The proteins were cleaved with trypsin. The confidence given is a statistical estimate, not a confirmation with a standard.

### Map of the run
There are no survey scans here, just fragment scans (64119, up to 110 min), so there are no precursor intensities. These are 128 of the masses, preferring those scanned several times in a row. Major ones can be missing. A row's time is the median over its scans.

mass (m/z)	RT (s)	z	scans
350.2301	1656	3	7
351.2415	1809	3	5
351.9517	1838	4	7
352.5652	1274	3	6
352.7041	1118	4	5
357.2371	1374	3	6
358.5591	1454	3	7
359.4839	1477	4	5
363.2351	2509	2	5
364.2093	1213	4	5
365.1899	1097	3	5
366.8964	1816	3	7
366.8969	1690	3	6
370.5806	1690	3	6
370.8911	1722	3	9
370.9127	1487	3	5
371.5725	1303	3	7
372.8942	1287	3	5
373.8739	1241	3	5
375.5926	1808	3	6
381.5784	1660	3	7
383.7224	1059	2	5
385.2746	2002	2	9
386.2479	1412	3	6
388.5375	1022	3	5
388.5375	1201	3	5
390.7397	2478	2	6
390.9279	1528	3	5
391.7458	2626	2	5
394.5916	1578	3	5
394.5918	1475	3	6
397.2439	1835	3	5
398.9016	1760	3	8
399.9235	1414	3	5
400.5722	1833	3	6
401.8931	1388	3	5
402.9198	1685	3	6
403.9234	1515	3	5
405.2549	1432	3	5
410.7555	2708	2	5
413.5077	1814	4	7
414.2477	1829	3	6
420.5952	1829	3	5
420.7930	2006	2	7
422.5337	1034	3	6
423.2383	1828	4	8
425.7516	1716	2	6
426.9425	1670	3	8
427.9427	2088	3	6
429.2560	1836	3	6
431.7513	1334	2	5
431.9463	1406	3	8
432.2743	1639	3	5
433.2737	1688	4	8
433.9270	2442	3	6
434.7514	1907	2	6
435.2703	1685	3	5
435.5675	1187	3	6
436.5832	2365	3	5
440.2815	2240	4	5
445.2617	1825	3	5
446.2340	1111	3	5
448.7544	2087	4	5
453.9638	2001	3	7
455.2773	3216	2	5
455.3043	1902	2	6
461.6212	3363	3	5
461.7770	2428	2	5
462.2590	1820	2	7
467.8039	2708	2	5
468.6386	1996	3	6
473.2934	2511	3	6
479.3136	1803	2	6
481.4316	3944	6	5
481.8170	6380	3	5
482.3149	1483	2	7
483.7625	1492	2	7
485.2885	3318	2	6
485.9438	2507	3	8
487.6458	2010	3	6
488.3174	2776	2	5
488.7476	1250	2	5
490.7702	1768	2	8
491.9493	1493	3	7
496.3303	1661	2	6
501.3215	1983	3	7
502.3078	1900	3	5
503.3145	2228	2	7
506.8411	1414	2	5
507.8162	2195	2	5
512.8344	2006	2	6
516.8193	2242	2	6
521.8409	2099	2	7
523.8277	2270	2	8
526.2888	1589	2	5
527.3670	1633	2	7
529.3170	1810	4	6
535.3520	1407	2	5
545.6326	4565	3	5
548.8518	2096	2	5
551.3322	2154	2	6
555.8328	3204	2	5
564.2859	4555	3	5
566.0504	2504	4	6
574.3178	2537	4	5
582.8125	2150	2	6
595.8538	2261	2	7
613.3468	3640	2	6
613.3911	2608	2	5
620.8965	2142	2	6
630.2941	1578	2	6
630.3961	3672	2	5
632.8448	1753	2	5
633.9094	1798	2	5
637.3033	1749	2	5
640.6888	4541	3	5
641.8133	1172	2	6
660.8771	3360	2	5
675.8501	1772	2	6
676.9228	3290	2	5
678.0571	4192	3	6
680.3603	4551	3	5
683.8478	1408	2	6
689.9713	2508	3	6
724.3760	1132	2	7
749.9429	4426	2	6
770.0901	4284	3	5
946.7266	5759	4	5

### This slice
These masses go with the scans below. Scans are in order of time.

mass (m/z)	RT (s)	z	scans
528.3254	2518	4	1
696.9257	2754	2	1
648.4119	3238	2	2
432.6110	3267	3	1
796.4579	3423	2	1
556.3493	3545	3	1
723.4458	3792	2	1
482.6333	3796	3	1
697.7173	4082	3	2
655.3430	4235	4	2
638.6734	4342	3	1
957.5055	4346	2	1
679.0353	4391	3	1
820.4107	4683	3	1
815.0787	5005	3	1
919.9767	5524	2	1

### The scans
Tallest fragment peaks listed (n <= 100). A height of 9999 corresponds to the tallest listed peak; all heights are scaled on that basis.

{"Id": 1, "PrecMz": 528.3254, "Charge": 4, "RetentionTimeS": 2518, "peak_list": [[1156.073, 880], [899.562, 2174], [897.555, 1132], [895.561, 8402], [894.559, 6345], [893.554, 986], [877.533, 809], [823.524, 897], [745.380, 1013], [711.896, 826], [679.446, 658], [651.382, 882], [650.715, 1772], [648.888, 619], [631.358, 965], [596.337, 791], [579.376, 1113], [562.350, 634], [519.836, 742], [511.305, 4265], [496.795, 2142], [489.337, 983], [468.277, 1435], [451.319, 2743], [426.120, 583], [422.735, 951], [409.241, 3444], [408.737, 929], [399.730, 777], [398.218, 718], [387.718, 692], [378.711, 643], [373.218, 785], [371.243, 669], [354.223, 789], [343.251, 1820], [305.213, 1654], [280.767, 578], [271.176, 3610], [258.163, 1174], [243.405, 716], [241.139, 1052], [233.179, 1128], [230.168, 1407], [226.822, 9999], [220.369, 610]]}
Ranked matches: no reliable match

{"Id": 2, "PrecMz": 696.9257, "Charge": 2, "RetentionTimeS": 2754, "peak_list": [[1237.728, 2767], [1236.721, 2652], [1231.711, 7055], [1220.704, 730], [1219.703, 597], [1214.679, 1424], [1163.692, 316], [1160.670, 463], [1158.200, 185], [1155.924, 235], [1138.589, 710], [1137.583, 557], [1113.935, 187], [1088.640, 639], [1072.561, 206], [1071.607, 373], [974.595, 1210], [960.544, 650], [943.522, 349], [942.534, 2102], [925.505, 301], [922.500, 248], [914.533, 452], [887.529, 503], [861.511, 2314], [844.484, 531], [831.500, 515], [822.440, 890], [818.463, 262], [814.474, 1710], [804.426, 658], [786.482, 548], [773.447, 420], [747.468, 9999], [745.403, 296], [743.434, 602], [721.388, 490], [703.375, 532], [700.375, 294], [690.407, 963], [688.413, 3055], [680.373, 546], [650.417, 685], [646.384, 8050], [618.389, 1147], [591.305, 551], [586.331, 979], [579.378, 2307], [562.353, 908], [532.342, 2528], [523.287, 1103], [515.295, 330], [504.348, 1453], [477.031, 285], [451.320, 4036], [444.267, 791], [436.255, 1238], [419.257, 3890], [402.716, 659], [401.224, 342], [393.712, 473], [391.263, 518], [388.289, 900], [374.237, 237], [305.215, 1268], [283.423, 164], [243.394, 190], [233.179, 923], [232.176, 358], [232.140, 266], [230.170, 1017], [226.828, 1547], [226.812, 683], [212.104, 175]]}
Ranked matches: {"[TMTpro]-NLNPAQK[TMTpro]": "almost certain"}
Peak labels: 212.104 -> internal NP, 305.215 -> intact tag, 374.237 -> y_4 2+, 391.263 -> a_1, 419.257 -> b_1, 451.320 -> y_1, 504.348 -> a_2, 532.342 -> b_2, 562.353 -> y_2-NH3, 579.378 -> y_2, 618.389 -> a_3, 646.384 -> b_3, 650.417 -> y_3, 688.413 -> p-NH3 2+, 743.434 -> b_4, 747.468 -> y_4, 786.482 -> a_5, 814.474 -> b_5, 844.484 -> y_5-NH3, 861.511 -> y_5, 914.533 -> a_6, 925.505 -> b_6-NH3, 942.534 -> b_6, 974.595 -> y_6

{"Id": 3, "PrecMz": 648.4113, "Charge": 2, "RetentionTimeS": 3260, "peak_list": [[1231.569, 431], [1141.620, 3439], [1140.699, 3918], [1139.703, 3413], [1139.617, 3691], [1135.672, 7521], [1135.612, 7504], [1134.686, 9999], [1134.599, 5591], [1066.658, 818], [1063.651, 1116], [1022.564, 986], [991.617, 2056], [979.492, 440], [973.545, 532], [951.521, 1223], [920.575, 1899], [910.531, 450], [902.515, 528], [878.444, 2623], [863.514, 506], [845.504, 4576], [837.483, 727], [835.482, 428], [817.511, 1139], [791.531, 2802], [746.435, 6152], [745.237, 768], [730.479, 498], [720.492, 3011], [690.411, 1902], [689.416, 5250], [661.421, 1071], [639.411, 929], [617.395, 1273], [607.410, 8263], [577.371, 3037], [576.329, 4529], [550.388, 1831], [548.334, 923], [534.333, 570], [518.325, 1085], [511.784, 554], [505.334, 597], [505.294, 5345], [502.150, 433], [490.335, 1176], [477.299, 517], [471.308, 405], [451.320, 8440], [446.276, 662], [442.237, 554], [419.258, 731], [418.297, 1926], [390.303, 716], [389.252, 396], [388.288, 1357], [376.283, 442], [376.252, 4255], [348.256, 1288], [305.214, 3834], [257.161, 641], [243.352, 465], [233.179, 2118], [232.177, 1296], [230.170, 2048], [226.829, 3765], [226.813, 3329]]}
Ranked matches: {"[TMTpro]-AEALGVK[TMTpro]": "almost certain"}
Peak labels: 305.214 -> intact tag, 348.256 -> a_1, 376.252 -> b_1, 451.320 -> y_1, 477.299 -> a_2, 505.294 -> b_2, 548.334 -> a_3, 550.388 -> y_2, 576.329 -> b_3, 607.410 -> y_3, 639.411 -> p-H2O 2+, 661.421 -> a_4, 689.416 -> b_4, 720.492 -> y_4, 746.435 -> b_5, 791.531 -> y_5, 817.511 -> a_6, 845.504 -> b_6, 920.575 -> y_6

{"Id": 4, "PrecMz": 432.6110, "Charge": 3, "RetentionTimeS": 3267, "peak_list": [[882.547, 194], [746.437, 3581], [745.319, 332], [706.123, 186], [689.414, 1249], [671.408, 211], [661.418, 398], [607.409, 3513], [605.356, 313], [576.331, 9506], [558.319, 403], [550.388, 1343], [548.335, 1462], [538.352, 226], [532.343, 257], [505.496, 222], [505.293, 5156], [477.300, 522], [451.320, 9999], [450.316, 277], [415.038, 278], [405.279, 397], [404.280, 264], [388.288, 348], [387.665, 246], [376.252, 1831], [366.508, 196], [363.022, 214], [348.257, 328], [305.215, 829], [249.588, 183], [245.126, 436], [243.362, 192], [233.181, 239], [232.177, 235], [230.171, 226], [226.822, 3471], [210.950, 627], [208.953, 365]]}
Same neutral mass as scan 3, in a different charge state and at about the same time. The peaks in common include scan 3's b_1, b_2, b_3, b_4, b_5, y_1, y_2 and y_3.
Ranked matches: {"[TMTpro]-AEALGVK[TMTpro]": "almost certain"}
Peak labels: 305.215 -> intact tag, 348.257 -> a_1, 376.252 -> b_1, 451.320 -> y_1, 477.300 -> a_2, 505.293 -> b_2, 548.335 -> a_3, 550.388 -> y_2, 558.319 -> b_3-H2O, 576.331 -> b_3, 607.409 -> y_3, 661.418 -> a_4, 671.408 -> b_4-H2O, 689.414 -> b_4, 746.437 -> b_5

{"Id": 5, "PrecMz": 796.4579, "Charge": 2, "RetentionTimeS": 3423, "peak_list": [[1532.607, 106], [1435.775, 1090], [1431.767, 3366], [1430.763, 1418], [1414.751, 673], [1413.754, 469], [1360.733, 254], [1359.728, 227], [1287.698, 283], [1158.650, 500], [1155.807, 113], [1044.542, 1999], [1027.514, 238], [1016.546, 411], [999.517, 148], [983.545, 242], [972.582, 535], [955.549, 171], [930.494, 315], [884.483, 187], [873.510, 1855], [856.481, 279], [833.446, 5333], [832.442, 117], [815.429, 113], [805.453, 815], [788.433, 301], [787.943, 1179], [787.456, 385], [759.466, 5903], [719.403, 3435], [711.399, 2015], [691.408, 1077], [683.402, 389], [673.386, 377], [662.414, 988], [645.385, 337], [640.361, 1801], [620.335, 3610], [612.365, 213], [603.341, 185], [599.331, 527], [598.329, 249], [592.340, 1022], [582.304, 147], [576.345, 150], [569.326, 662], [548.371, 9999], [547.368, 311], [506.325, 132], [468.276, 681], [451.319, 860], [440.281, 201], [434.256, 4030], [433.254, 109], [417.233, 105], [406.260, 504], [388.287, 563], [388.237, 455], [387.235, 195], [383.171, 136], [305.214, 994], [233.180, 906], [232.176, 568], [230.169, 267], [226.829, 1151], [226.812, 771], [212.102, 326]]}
Ranked matches: {"[TMTpro]-EWVNPNPK[TMTpro]": "almost certain"}
Peak labels: 212.102 -> internal NP, 305.214 -> intact tag, 406.260 -> a_1, 434.256 -> b_1, 451.319 -> y_1, 548.371 -> y_2, 592.340 -> a_2, 620.335 -> b_2, 645.385 -> y_3-NH3, 662.414 -> y_3, 691.408 -> a_3, 719.403 -> b_3, 759.466 -> y_4, 787.456 -> p-H2O 2+, 787.943 -> p-NH3 2+, 805.453 -> a_4, 815.429 -> b_4-H2O, 833.446 -> b_4, 856.481 -> y_5-NH3, 873.510 -> y_5, 930.494 -> b_5, 955.549 -> y_6-NH3, 972.582 -> y_6, 1016.546 -> a_6, 1027.514 -> b_6-NH3, 1044.542 -> b_6, 1158.650 -> y_7

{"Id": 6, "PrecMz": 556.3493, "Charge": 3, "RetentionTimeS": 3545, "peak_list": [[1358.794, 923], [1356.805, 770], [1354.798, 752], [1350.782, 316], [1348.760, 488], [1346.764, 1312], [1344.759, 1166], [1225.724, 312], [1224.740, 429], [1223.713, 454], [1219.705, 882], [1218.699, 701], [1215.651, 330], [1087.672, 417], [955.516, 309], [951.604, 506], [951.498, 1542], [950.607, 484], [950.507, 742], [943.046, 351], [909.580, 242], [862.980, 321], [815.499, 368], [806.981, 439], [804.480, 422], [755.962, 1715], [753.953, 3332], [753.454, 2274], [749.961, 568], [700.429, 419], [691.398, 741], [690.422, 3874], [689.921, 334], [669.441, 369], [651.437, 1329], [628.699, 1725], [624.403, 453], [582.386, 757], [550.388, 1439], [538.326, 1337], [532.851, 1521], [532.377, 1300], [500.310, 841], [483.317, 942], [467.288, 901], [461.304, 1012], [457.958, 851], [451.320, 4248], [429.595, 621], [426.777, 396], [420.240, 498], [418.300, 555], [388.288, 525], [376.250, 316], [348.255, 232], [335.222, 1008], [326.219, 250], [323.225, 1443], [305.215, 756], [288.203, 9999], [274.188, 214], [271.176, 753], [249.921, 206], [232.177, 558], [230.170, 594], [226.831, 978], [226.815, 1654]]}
Ranked matches: {"[TMTpro]-DK[TMTpro]IVVTDLR": "almost certain"}
Peak labels: 271.176 -> y_2-NH3, 288.203 -> y_2, 305.215 -> intact tag, 420.240 -> b_1, 426.777 -> b_2 2+, 483.317 -> b_3 2+, 532.851 -> b_4 2+, 582.386 -> b_5 2+, 624.403 -> y_8 2+, 690.422 -> b_7 2+, 815.499 -> y_7

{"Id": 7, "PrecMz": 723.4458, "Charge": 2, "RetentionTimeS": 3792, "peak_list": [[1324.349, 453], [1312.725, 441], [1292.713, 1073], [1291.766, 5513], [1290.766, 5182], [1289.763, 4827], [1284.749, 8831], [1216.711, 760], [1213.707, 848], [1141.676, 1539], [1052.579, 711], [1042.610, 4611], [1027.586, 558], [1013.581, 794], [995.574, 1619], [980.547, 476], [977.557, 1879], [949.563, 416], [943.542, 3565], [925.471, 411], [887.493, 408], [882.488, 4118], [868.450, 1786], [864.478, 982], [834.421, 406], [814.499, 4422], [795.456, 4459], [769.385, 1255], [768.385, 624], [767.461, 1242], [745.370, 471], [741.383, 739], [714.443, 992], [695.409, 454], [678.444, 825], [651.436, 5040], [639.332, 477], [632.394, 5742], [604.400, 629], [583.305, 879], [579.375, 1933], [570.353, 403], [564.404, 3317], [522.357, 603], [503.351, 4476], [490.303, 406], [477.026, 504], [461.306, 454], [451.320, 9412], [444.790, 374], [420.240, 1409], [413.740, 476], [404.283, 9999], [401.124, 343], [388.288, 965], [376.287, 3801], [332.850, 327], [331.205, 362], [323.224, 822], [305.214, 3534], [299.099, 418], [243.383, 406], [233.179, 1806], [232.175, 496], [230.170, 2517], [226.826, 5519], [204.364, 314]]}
Ranked matches: {"[TMTpro]-VVEYSIK[TMTpro]": "almost certain"}
Peak labels: 305.214 -> intact tag, 376.287 -> a_1, 404.283 -> b_1, 451.320 -> y_1, 503.351 -> b_2, 564.404 -> y_2, 604.400 -> a_3, 632.394 -> b_3, 651.436 -> y_3, 714.443 -> p-H2O 2+, 767.461 -> a_4, 795.456 -> b_4, 814.499 -> y_4, 864.478 -> b_5-H2O, 882.488 -> b_5, 943.542 -> y_5, 977.557 -> b_6-H2O, 995.574 -> b_6, 1042.610 -> y_6
Probably mixed in: [TMTpro]-DYWVGAK[TMTpro], charge 2, m/z 723.91; its peaks: 522.357 -> y_2, 579.375 -> y_3, 583.305 -> b_2, 678.444 -> y_4, 769.385 -> b_3, 868.450 -> b_4, 925.471 -> b_5, 1027.586 -> y_6

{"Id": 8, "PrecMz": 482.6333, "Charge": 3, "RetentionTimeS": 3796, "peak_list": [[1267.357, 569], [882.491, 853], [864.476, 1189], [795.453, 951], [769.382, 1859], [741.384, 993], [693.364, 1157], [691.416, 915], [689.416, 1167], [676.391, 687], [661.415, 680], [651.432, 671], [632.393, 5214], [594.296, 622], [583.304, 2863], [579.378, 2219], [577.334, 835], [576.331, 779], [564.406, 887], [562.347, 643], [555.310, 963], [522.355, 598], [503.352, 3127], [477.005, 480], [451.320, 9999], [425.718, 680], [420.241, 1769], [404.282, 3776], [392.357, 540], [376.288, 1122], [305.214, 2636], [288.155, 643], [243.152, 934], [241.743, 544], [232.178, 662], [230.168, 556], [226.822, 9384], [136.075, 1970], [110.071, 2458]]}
The same neutral mass as scan 7, at another charge and at about the same time. The peaks in common include scan 7's b_1, b_2, b_3, b_4, b_5, y_1, y_2 and y_3.
Ranked matches: {"[TMTpro]-VVEYSIK[TMTpro]": "almost certain"}
Peak labels: 136.075 -> immonium Y, 305.214 -> intact tag, 376.288 -> a_1, 404.282 -> b_1, 451.320 -> y_1, 503.352 -> b_2, 564.406 -> y_2, 632.393 -> b_3, 651.432 -> y_3, 795.453 -> b_4, 864.476 -> b_5-H2O, 882.491 -> b_5

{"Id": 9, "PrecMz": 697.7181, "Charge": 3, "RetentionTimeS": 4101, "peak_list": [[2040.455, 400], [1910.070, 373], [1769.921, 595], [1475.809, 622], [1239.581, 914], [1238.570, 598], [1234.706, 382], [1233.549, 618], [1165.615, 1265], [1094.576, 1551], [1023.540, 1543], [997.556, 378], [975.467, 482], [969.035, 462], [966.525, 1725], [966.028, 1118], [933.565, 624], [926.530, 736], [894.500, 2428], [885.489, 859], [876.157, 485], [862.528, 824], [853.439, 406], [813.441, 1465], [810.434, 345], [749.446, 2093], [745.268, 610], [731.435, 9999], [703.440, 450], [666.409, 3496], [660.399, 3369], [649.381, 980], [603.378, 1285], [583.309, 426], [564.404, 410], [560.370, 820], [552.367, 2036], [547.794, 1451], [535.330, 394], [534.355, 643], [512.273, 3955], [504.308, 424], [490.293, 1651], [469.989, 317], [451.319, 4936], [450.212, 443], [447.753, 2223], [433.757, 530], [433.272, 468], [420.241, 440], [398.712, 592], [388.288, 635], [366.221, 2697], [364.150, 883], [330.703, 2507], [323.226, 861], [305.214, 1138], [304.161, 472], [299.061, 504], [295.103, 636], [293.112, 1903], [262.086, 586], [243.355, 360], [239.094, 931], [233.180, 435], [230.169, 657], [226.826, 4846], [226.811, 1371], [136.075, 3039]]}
Ranked matches: {"[TMTpro]-GQIGAYEAALM[Oxidation]NTK[TMTpro]": "almost certain"}
Peak labels: 136.075 -> immonium Y, 262.086 -> internal M[Oxidation]N, 293.112 -> internal YE, 305.214 -> intact tag, 364.150 -> internal AYE, 398.712 -> y_4-NH3 2+, 451.319 -> y_1, 490.293 -> b_2, 534.355 -> y_2-H2O, 552.367 -> y_2, 603.378 -> b_3, 649.381 -> y_3-NH3, 660.399 -> b_4, 666.409 -> y_3, 703.440 -> a_5, 731.435 -> b_5, 749.446 -> y_4-CH4SO, 813.441 -> y_4, 862.528 -> y_5-CH4SO, 894.500 -> b_6, 926.530 -> y_5, 933.565 -> y_6-CH4SO, 997.556 -> y_6, 1023.540 -> b_7, 1094.576 -> b_8, 1165.615 -> b_9

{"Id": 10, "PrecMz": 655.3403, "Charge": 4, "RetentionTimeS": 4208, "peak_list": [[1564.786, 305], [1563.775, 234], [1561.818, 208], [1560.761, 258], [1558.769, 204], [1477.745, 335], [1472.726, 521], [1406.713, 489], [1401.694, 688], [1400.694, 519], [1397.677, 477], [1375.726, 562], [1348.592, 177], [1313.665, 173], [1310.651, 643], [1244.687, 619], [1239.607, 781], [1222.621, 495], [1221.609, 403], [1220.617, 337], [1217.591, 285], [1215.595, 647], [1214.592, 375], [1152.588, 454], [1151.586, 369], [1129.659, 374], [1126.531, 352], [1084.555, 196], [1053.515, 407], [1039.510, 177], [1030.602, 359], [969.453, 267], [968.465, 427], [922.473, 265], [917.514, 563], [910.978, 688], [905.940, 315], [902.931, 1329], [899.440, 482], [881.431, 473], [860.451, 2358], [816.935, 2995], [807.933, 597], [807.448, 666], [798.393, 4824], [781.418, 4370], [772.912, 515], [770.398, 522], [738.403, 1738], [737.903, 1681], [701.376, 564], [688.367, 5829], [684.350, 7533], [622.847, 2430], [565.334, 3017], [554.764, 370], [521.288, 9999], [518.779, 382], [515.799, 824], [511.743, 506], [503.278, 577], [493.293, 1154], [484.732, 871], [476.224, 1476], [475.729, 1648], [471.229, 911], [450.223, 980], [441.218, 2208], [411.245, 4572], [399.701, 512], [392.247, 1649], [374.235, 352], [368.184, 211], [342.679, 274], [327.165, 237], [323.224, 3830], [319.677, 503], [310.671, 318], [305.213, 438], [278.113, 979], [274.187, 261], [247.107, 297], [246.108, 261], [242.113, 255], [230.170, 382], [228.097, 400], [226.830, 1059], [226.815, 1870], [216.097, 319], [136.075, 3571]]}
Ranked matches: not identified

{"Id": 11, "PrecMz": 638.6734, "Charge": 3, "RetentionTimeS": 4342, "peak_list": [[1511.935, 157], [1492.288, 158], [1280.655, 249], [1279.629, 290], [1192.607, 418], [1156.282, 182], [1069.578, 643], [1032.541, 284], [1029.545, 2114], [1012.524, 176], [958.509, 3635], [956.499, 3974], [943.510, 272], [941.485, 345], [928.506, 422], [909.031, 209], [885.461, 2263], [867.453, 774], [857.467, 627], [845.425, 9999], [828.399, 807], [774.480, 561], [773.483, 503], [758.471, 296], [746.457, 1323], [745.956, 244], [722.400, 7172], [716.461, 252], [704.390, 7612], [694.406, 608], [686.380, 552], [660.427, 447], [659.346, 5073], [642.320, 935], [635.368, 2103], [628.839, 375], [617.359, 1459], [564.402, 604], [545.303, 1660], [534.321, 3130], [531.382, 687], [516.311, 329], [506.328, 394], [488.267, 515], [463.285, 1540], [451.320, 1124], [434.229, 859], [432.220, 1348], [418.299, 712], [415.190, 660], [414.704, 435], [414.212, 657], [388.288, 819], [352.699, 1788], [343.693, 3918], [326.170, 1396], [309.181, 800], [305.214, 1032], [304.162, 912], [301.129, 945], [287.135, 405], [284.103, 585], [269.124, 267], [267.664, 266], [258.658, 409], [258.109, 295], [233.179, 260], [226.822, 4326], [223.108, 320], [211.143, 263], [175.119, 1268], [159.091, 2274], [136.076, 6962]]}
Ranked matches: {"[TMTpro]-GTATSYAIWNLQER": "almost certain"}
Peak labels: 136.076 -> immonium Y, 159.091 -> immonium W, 175.119 -> y_1, 258.109 -> internal QE, 287.135 -> y_2-NH3, 301.129 -> internal WN, 304.162 -> y_2, 305.214 -> intact tag, 414.212 -> y_3-H2O, 414.704 -> y_6-NH3 2+, 415.190 -> y_3-NH3, 432.220 -> y_3, 463.285 -> b_2, 506.328 -> a_3, 516.311 -> b_3-H2O, 534.321 -> b_3, 545.303 -> y_4, 617.359 -> b_4-H2O, 635.368 -> b_4, 642.320 -> y_5-NH3, 659.346 -> y_5, 694.406 -> a_5, 704.390 -> b_5-H2O, 722.400 -> b_5, 828.399 -> y_6-NH3, 845.425 -> y_6, 857.467 -> a_6, 867.453 -> b_6-H2O, 885.461 -> b_6, 928.506 -> a_7, 941.485 -> y_7-NH3, 956.499 -> b_7, 958.509 -> y_7, 1012.524 -> y_8-NH3, 1029.545 -> y_8, 1069.578 -> b_8, 1192.607 -> y_9, 1279.629 -> y_10

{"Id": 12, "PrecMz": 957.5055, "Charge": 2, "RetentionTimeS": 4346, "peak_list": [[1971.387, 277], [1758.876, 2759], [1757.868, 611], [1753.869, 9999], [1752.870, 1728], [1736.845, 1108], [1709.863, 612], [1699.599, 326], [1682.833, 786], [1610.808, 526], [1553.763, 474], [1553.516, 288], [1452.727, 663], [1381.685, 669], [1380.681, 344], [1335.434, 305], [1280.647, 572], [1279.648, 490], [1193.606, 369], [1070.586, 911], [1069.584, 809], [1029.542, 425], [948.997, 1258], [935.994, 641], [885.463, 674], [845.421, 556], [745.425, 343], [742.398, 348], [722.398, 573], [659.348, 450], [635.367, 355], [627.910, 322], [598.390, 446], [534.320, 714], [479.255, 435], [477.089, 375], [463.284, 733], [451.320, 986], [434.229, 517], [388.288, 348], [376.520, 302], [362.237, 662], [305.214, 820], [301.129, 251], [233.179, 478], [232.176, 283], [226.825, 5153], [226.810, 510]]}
The same neutral mass as scan 11, in a different charge state and at about the same time. Shared peaks include scan 11's b_4, b_5, b_6, b_8, y_5, y_6, y_8 and y_10.
Ranked matches: {"[TMTpro]-GTATSYAIWNLQER": "almost certain"}
Peak labels: 305.214 -> intact tag, 362.237 -> b_1, 463.284 -> b_2, 534.320 -> b_3, 635.367 -> b_4, 659.348 -> y_5, 722.398 -> b_5, 845.421 -> y_6, 885.463 -> b_6, 948.997 -> p-NH3 2+, 1029.542 -> y_8, 1069.584 -> b_8, 1070.586 -> b_8 13C, 1279.648 -> y_10, 1280.647 -> y_10 13C, 1380.681 -> y_11

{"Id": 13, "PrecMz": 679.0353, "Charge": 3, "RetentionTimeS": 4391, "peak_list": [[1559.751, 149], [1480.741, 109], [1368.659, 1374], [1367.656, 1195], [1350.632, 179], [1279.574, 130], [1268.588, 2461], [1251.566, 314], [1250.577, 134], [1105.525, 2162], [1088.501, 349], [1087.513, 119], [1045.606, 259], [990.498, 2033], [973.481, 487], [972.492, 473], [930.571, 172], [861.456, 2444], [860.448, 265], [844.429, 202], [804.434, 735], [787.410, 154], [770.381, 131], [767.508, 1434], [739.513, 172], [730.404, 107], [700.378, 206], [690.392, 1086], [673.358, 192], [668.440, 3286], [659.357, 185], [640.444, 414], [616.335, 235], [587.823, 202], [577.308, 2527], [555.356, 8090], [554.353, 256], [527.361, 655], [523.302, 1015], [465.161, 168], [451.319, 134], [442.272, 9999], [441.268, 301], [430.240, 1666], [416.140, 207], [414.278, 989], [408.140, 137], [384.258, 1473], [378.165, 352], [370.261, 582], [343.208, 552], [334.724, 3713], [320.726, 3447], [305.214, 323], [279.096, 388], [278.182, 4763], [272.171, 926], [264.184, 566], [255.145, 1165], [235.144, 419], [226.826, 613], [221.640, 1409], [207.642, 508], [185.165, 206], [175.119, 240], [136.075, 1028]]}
Ranked matches: {"[TMTpro]-HLIVYDEGNLFSAPR": "almost certain"}
Peak labels: 136.075 -> immonium Y, 175.119 -> y_1, 221.640 -> b_1 2+, 255.145 -> y_2-NH3, 272.171 -> y_2, 278.182 -> b_2 2+, 279.096 -> internal YD, 305.214 -> intact tag, 334.724 -> b_3 2+, 343.208 -> y_3, 378.165 -> internal VYD, 384.258 -> b_4 2+, 408.140 -> internal YDE, 414.278 -> a_1, 416.140 -> internal DEGN, 430.240 -> y_4, 442.272 -> b_1, 465.161 -> internal YDEG, 523.302 -> b_6 2+, 527.361 -> a_2, 555.356 -> b_2, 577.308 -> y_5, 587.823 -> b_7 2+, 616.335 -> b_8 2+, 640.444 -> a_3, 668.440 -> b_3, 673.358 -> b_9 2+, 690.392 -> y_6, 739.513 -> a_4, 767.508 -> b_4, 787.410 -> y_7-NH3, 804.434 -> y_7, 844.429 -> y_8-NH3, 861.456 -> y_8, 930.571 -> b_5, 972.492 -> y_9-H2O, 973.481 -> y_9-NH3, 990.498 -> y_9, 1045.606 -> b_6, 1087.513 -> y_10-H2O, 1088.501 -> y_10-NH3, 1105.525 -> y_10, 1250.577 -> y_11-H2O, 1251.566 -> y_11-NH3, 1268.588 -> y_11, 1350.632 -> y_12-NH3, 1367.656 -> y_12, 1368.659 -> y_12 13C, 1480.741 -> y_13

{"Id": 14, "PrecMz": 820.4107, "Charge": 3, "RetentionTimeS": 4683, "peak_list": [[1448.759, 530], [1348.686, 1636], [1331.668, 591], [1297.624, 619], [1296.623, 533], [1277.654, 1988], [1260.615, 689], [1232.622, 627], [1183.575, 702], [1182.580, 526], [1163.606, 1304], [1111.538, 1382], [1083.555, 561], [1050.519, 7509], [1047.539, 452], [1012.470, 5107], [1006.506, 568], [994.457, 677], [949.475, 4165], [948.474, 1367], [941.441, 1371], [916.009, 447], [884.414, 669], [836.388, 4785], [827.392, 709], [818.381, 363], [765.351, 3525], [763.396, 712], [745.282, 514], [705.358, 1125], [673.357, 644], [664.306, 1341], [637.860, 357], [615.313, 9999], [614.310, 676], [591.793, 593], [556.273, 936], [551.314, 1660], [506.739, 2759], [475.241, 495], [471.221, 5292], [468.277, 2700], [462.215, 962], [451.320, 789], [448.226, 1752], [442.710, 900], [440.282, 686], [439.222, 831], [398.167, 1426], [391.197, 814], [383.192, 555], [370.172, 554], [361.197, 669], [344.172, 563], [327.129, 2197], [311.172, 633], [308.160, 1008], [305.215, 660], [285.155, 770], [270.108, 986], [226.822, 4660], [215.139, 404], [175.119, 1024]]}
Ranked matches: {"[TMTpro]-YM[Oxidation]PN[Deamidated]GGAVANITLATSESWR": "highly likely"}
Peak labels: 175.119 -> y_1, 215.139 -> internal IT, 270.108 -> internal PN[Deamidated]G, 285.155 -> internal VAN, 305.215 -> intact tag, 327.129 -> internal PN[Deamidated]GG, 344.172 -> y_2-NH3, 361.197 -> y_2, 398.167 -> internal PN[Deamidated]GGA, 440.282 -> a_1, 448.226 -> y_3, 468.277 -> b_1, 475.241 -> y_8 2+, 551.314 -> b_2-CH4SO, 615.313 -> b_2, 664.306 -> y_5, 763.396 -> b_4-CH4SO, 765.351 -> y_6, 818.381 -> y_7-H2O, 827.392 -> b_4, 836.388 -> y_7, 884.414 -> b_5, 941.441 -> b_6, 948.474 -> b_7-CH4SO, 949.475 -> y_8, 994.457 -> b_7-H2O, 1012.470 -> b_7, 1047.539 -> b_8-CH4SO, 1050.519 -> y_9, 1111.538 -> b_8, 1163.606 -> y_10, 1182.580 -> b_9, 1183.575 -> b_9 13C, 1232.622 -> b_10-CH4SO, 1260.615 -> y_11-NH3, 1277.654 -> y_11, 1296.623 -> b_10, 1297.624 -> b_10 13C, 1331.668 -> y_12-NH3, 1348.686 -> y_12

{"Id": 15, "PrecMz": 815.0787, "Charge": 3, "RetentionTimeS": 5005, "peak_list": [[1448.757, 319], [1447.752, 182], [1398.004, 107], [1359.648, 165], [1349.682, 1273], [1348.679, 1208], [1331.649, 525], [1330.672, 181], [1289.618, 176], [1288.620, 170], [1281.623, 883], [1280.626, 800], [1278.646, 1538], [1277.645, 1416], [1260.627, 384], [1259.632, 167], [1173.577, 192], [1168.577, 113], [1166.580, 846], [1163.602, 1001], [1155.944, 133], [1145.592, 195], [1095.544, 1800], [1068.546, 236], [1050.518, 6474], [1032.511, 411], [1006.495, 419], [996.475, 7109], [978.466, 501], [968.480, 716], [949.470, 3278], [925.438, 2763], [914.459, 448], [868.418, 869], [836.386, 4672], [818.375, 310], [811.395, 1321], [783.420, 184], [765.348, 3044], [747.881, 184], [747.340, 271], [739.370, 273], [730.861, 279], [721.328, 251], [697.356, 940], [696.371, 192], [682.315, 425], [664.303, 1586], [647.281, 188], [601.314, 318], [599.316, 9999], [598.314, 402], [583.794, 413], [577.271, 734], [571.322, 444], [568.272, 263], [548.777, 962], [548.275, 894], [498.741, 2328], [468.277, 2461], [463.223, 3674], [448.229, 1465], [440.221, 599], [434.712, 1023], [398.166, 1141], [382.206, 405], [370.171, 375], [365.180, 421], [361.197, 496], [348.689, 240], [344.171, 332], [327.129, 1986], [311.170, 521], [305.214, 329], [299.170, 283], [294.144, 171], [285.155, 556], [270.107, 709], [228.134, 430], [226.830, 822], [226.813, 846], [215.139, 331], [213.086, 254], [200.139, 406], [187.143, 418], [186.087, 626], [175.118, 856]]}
Relative to scan 14, the neutral mass is about 16.00 Da lighter. Recurring here: that scan's y_5, y_6, y_7, y_8, y_9, y_10, y_11 and y_12. Moved by the same mass: that scan's b_2 to 599.316, b_4 to 811.395, b_5 to 868.418, b_6 to 925.438, b_7 to 996.475.
Ranked matches: {"[TMTpro]-YMPN[Deamidated]GGAVANITLATSESWR": "almost certain"}
Peak labels: 175.118 -> y_1, 186.087 -> internal AN, 187.143 -> internal IT-CO, 200.139 -> internal NI-CO, 213.086 -> internal PN[Deamidated], 215.139 -> internal IT, 228.134 -> internal NI, 270.107 -> internal PN[Deamidated]G, 285.155 -> internal VAN, 299.170 -> internal ANI, 305.214 -> intact tag, 327.129 -> internal PN[Deamidated]GG, 344.171 -> y_2-NH3, 361.197 -> y_2, 398.166 -> internal PN[Deamidated]GGA, 448.229 -> y_3, 468.277 -> b_1, 571.322 -> a_2, 577.271 -> y_4, 599.316 -> b_2, 647.281 -> y_5-NH3, 664.303 -> y_5, 696.371 -> b_3, 747.340 -> y_6-H2O, 765.348 -> y_6, 811.395 -> b_4, 818.375 -> y_7-H2O, 836.386 -> y_7, 868.418 -> b_5, 925.438 -> b_6, 949.470 -> y_8, 968.480 -> a_7, 978.466 -> b_7-H2O, 996.475 -> b_7, 1032.511 -> y_9-H2O, 1050.518 -> y_9, 1095.544 -> b_8, 1145.592 -> y_10-H2O, 1163.602 -> y_10, 1166.580 -> b_9, 1259.632 -> y_11-H2O, 1260.627 -> y_11-NH3, 1277.645 -> y_11, 1278.646 -> y_11 13C, 1280.626 -> b_10, 1281.623 -> b_10 13C, 1330.672 -> y_12-H2O, 1331.649 -> y_12-NH3, 1348.679 -> y_12, 1349.682 -> y_12 13C, 1447.752 -> y_13, 1448.757 -> y_13 13C

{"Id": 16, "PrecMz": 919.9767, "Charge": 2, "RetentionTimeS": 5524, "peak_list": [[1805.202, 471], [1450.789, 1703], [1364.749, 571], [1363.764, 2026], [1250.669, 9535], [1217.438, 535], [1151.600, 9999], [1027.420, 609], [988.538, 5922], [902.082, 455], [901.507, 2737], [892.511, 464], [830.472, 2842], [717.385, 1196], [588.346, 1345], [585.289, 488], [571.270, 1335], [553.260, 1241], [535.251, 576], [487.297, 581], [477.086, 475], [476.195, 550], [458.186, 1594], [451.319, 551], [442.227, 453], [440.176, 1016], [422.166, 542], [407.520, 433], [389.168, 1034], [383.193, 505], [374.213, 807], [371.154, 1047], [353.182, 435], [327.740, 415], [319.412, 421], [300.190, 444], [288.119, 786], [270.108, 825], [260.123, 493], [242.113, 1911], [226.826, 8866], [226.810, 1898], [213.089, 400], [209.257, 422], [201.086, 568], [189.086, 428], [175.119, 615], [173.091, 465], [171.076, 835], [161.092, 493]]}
Ranked matches: {"STAESIVYSALETLAQR": "almost certain"}
Peak labels: 161.092 -> a_2, 171.076 -> b_2-H2O, 173.091 -> internal TA, 175.119 -> y_1, 189.086 -> b_2, 201.086 -> internal AE, 242.113 -> b_3-H2O, 260.123 -> b_3, 270.108 -> internal AES-H2O, 288.119 -> internal AES, 300.190 -> internal SIV, 371.154 -> b_4-H2O, 374.213 -> y_3, 389.168 -> b_4, 458.186 -> b_5-H2O, 476.195 -> b_5, 487.297 -> y_4, 571.270 -> b_6-H2O, 588.346 -> y_5, 717.385 -> y_6, 830.472 -> y_7, 901.507 -> y_8, 988.538 -> y_9, 1151.600 -> y_10, 1250.669 -> y_11, 1363.764 -> y_12, 1450.789 -> y_13

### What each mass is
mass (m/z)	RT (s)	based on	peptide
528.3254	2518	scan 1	unassigned
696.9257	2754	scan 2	[TMTpro]-NLNPAQK[TMTpro]
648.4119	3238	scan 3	[TMTpro]-AEALGVK[TMTpro]
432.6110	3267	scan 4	[TMTpro]-AEALGVK[TMTpro]
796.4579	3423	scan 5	[TMTpro]-EWVNPNPK[TMTpro]
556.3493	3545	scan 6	[TMTpro]-DK[TMTpro]IVVTDLR
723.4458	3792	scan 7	[TMTpro]-VVEYSIK[TMTpro]
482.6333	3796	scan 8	[TMTpro]-VVEYSIK[TMTpro]
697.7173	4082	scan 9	[TMTpro]-GQIGAYEAALM[Oxidation]NTK[TMTpro]
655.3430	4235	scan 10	unassigned
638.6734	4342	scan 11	[TMTpro]-GTATSYAIWNLQER
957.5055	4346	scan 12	[TMTpro]-GTATSYAIWNLQER
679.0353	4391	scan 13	[TMTpro]-HLIVYDEGNLFSAPR
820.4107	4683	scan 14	[TMTpro]-YM[Oxidation]PN[Deamidated]GGAVANITLATSESWR
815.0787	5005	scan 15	[TMTpro]-YMPN[Deamidated]GGAVANITLATSESWR
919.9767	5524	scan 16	STAESIVYSALETLAQR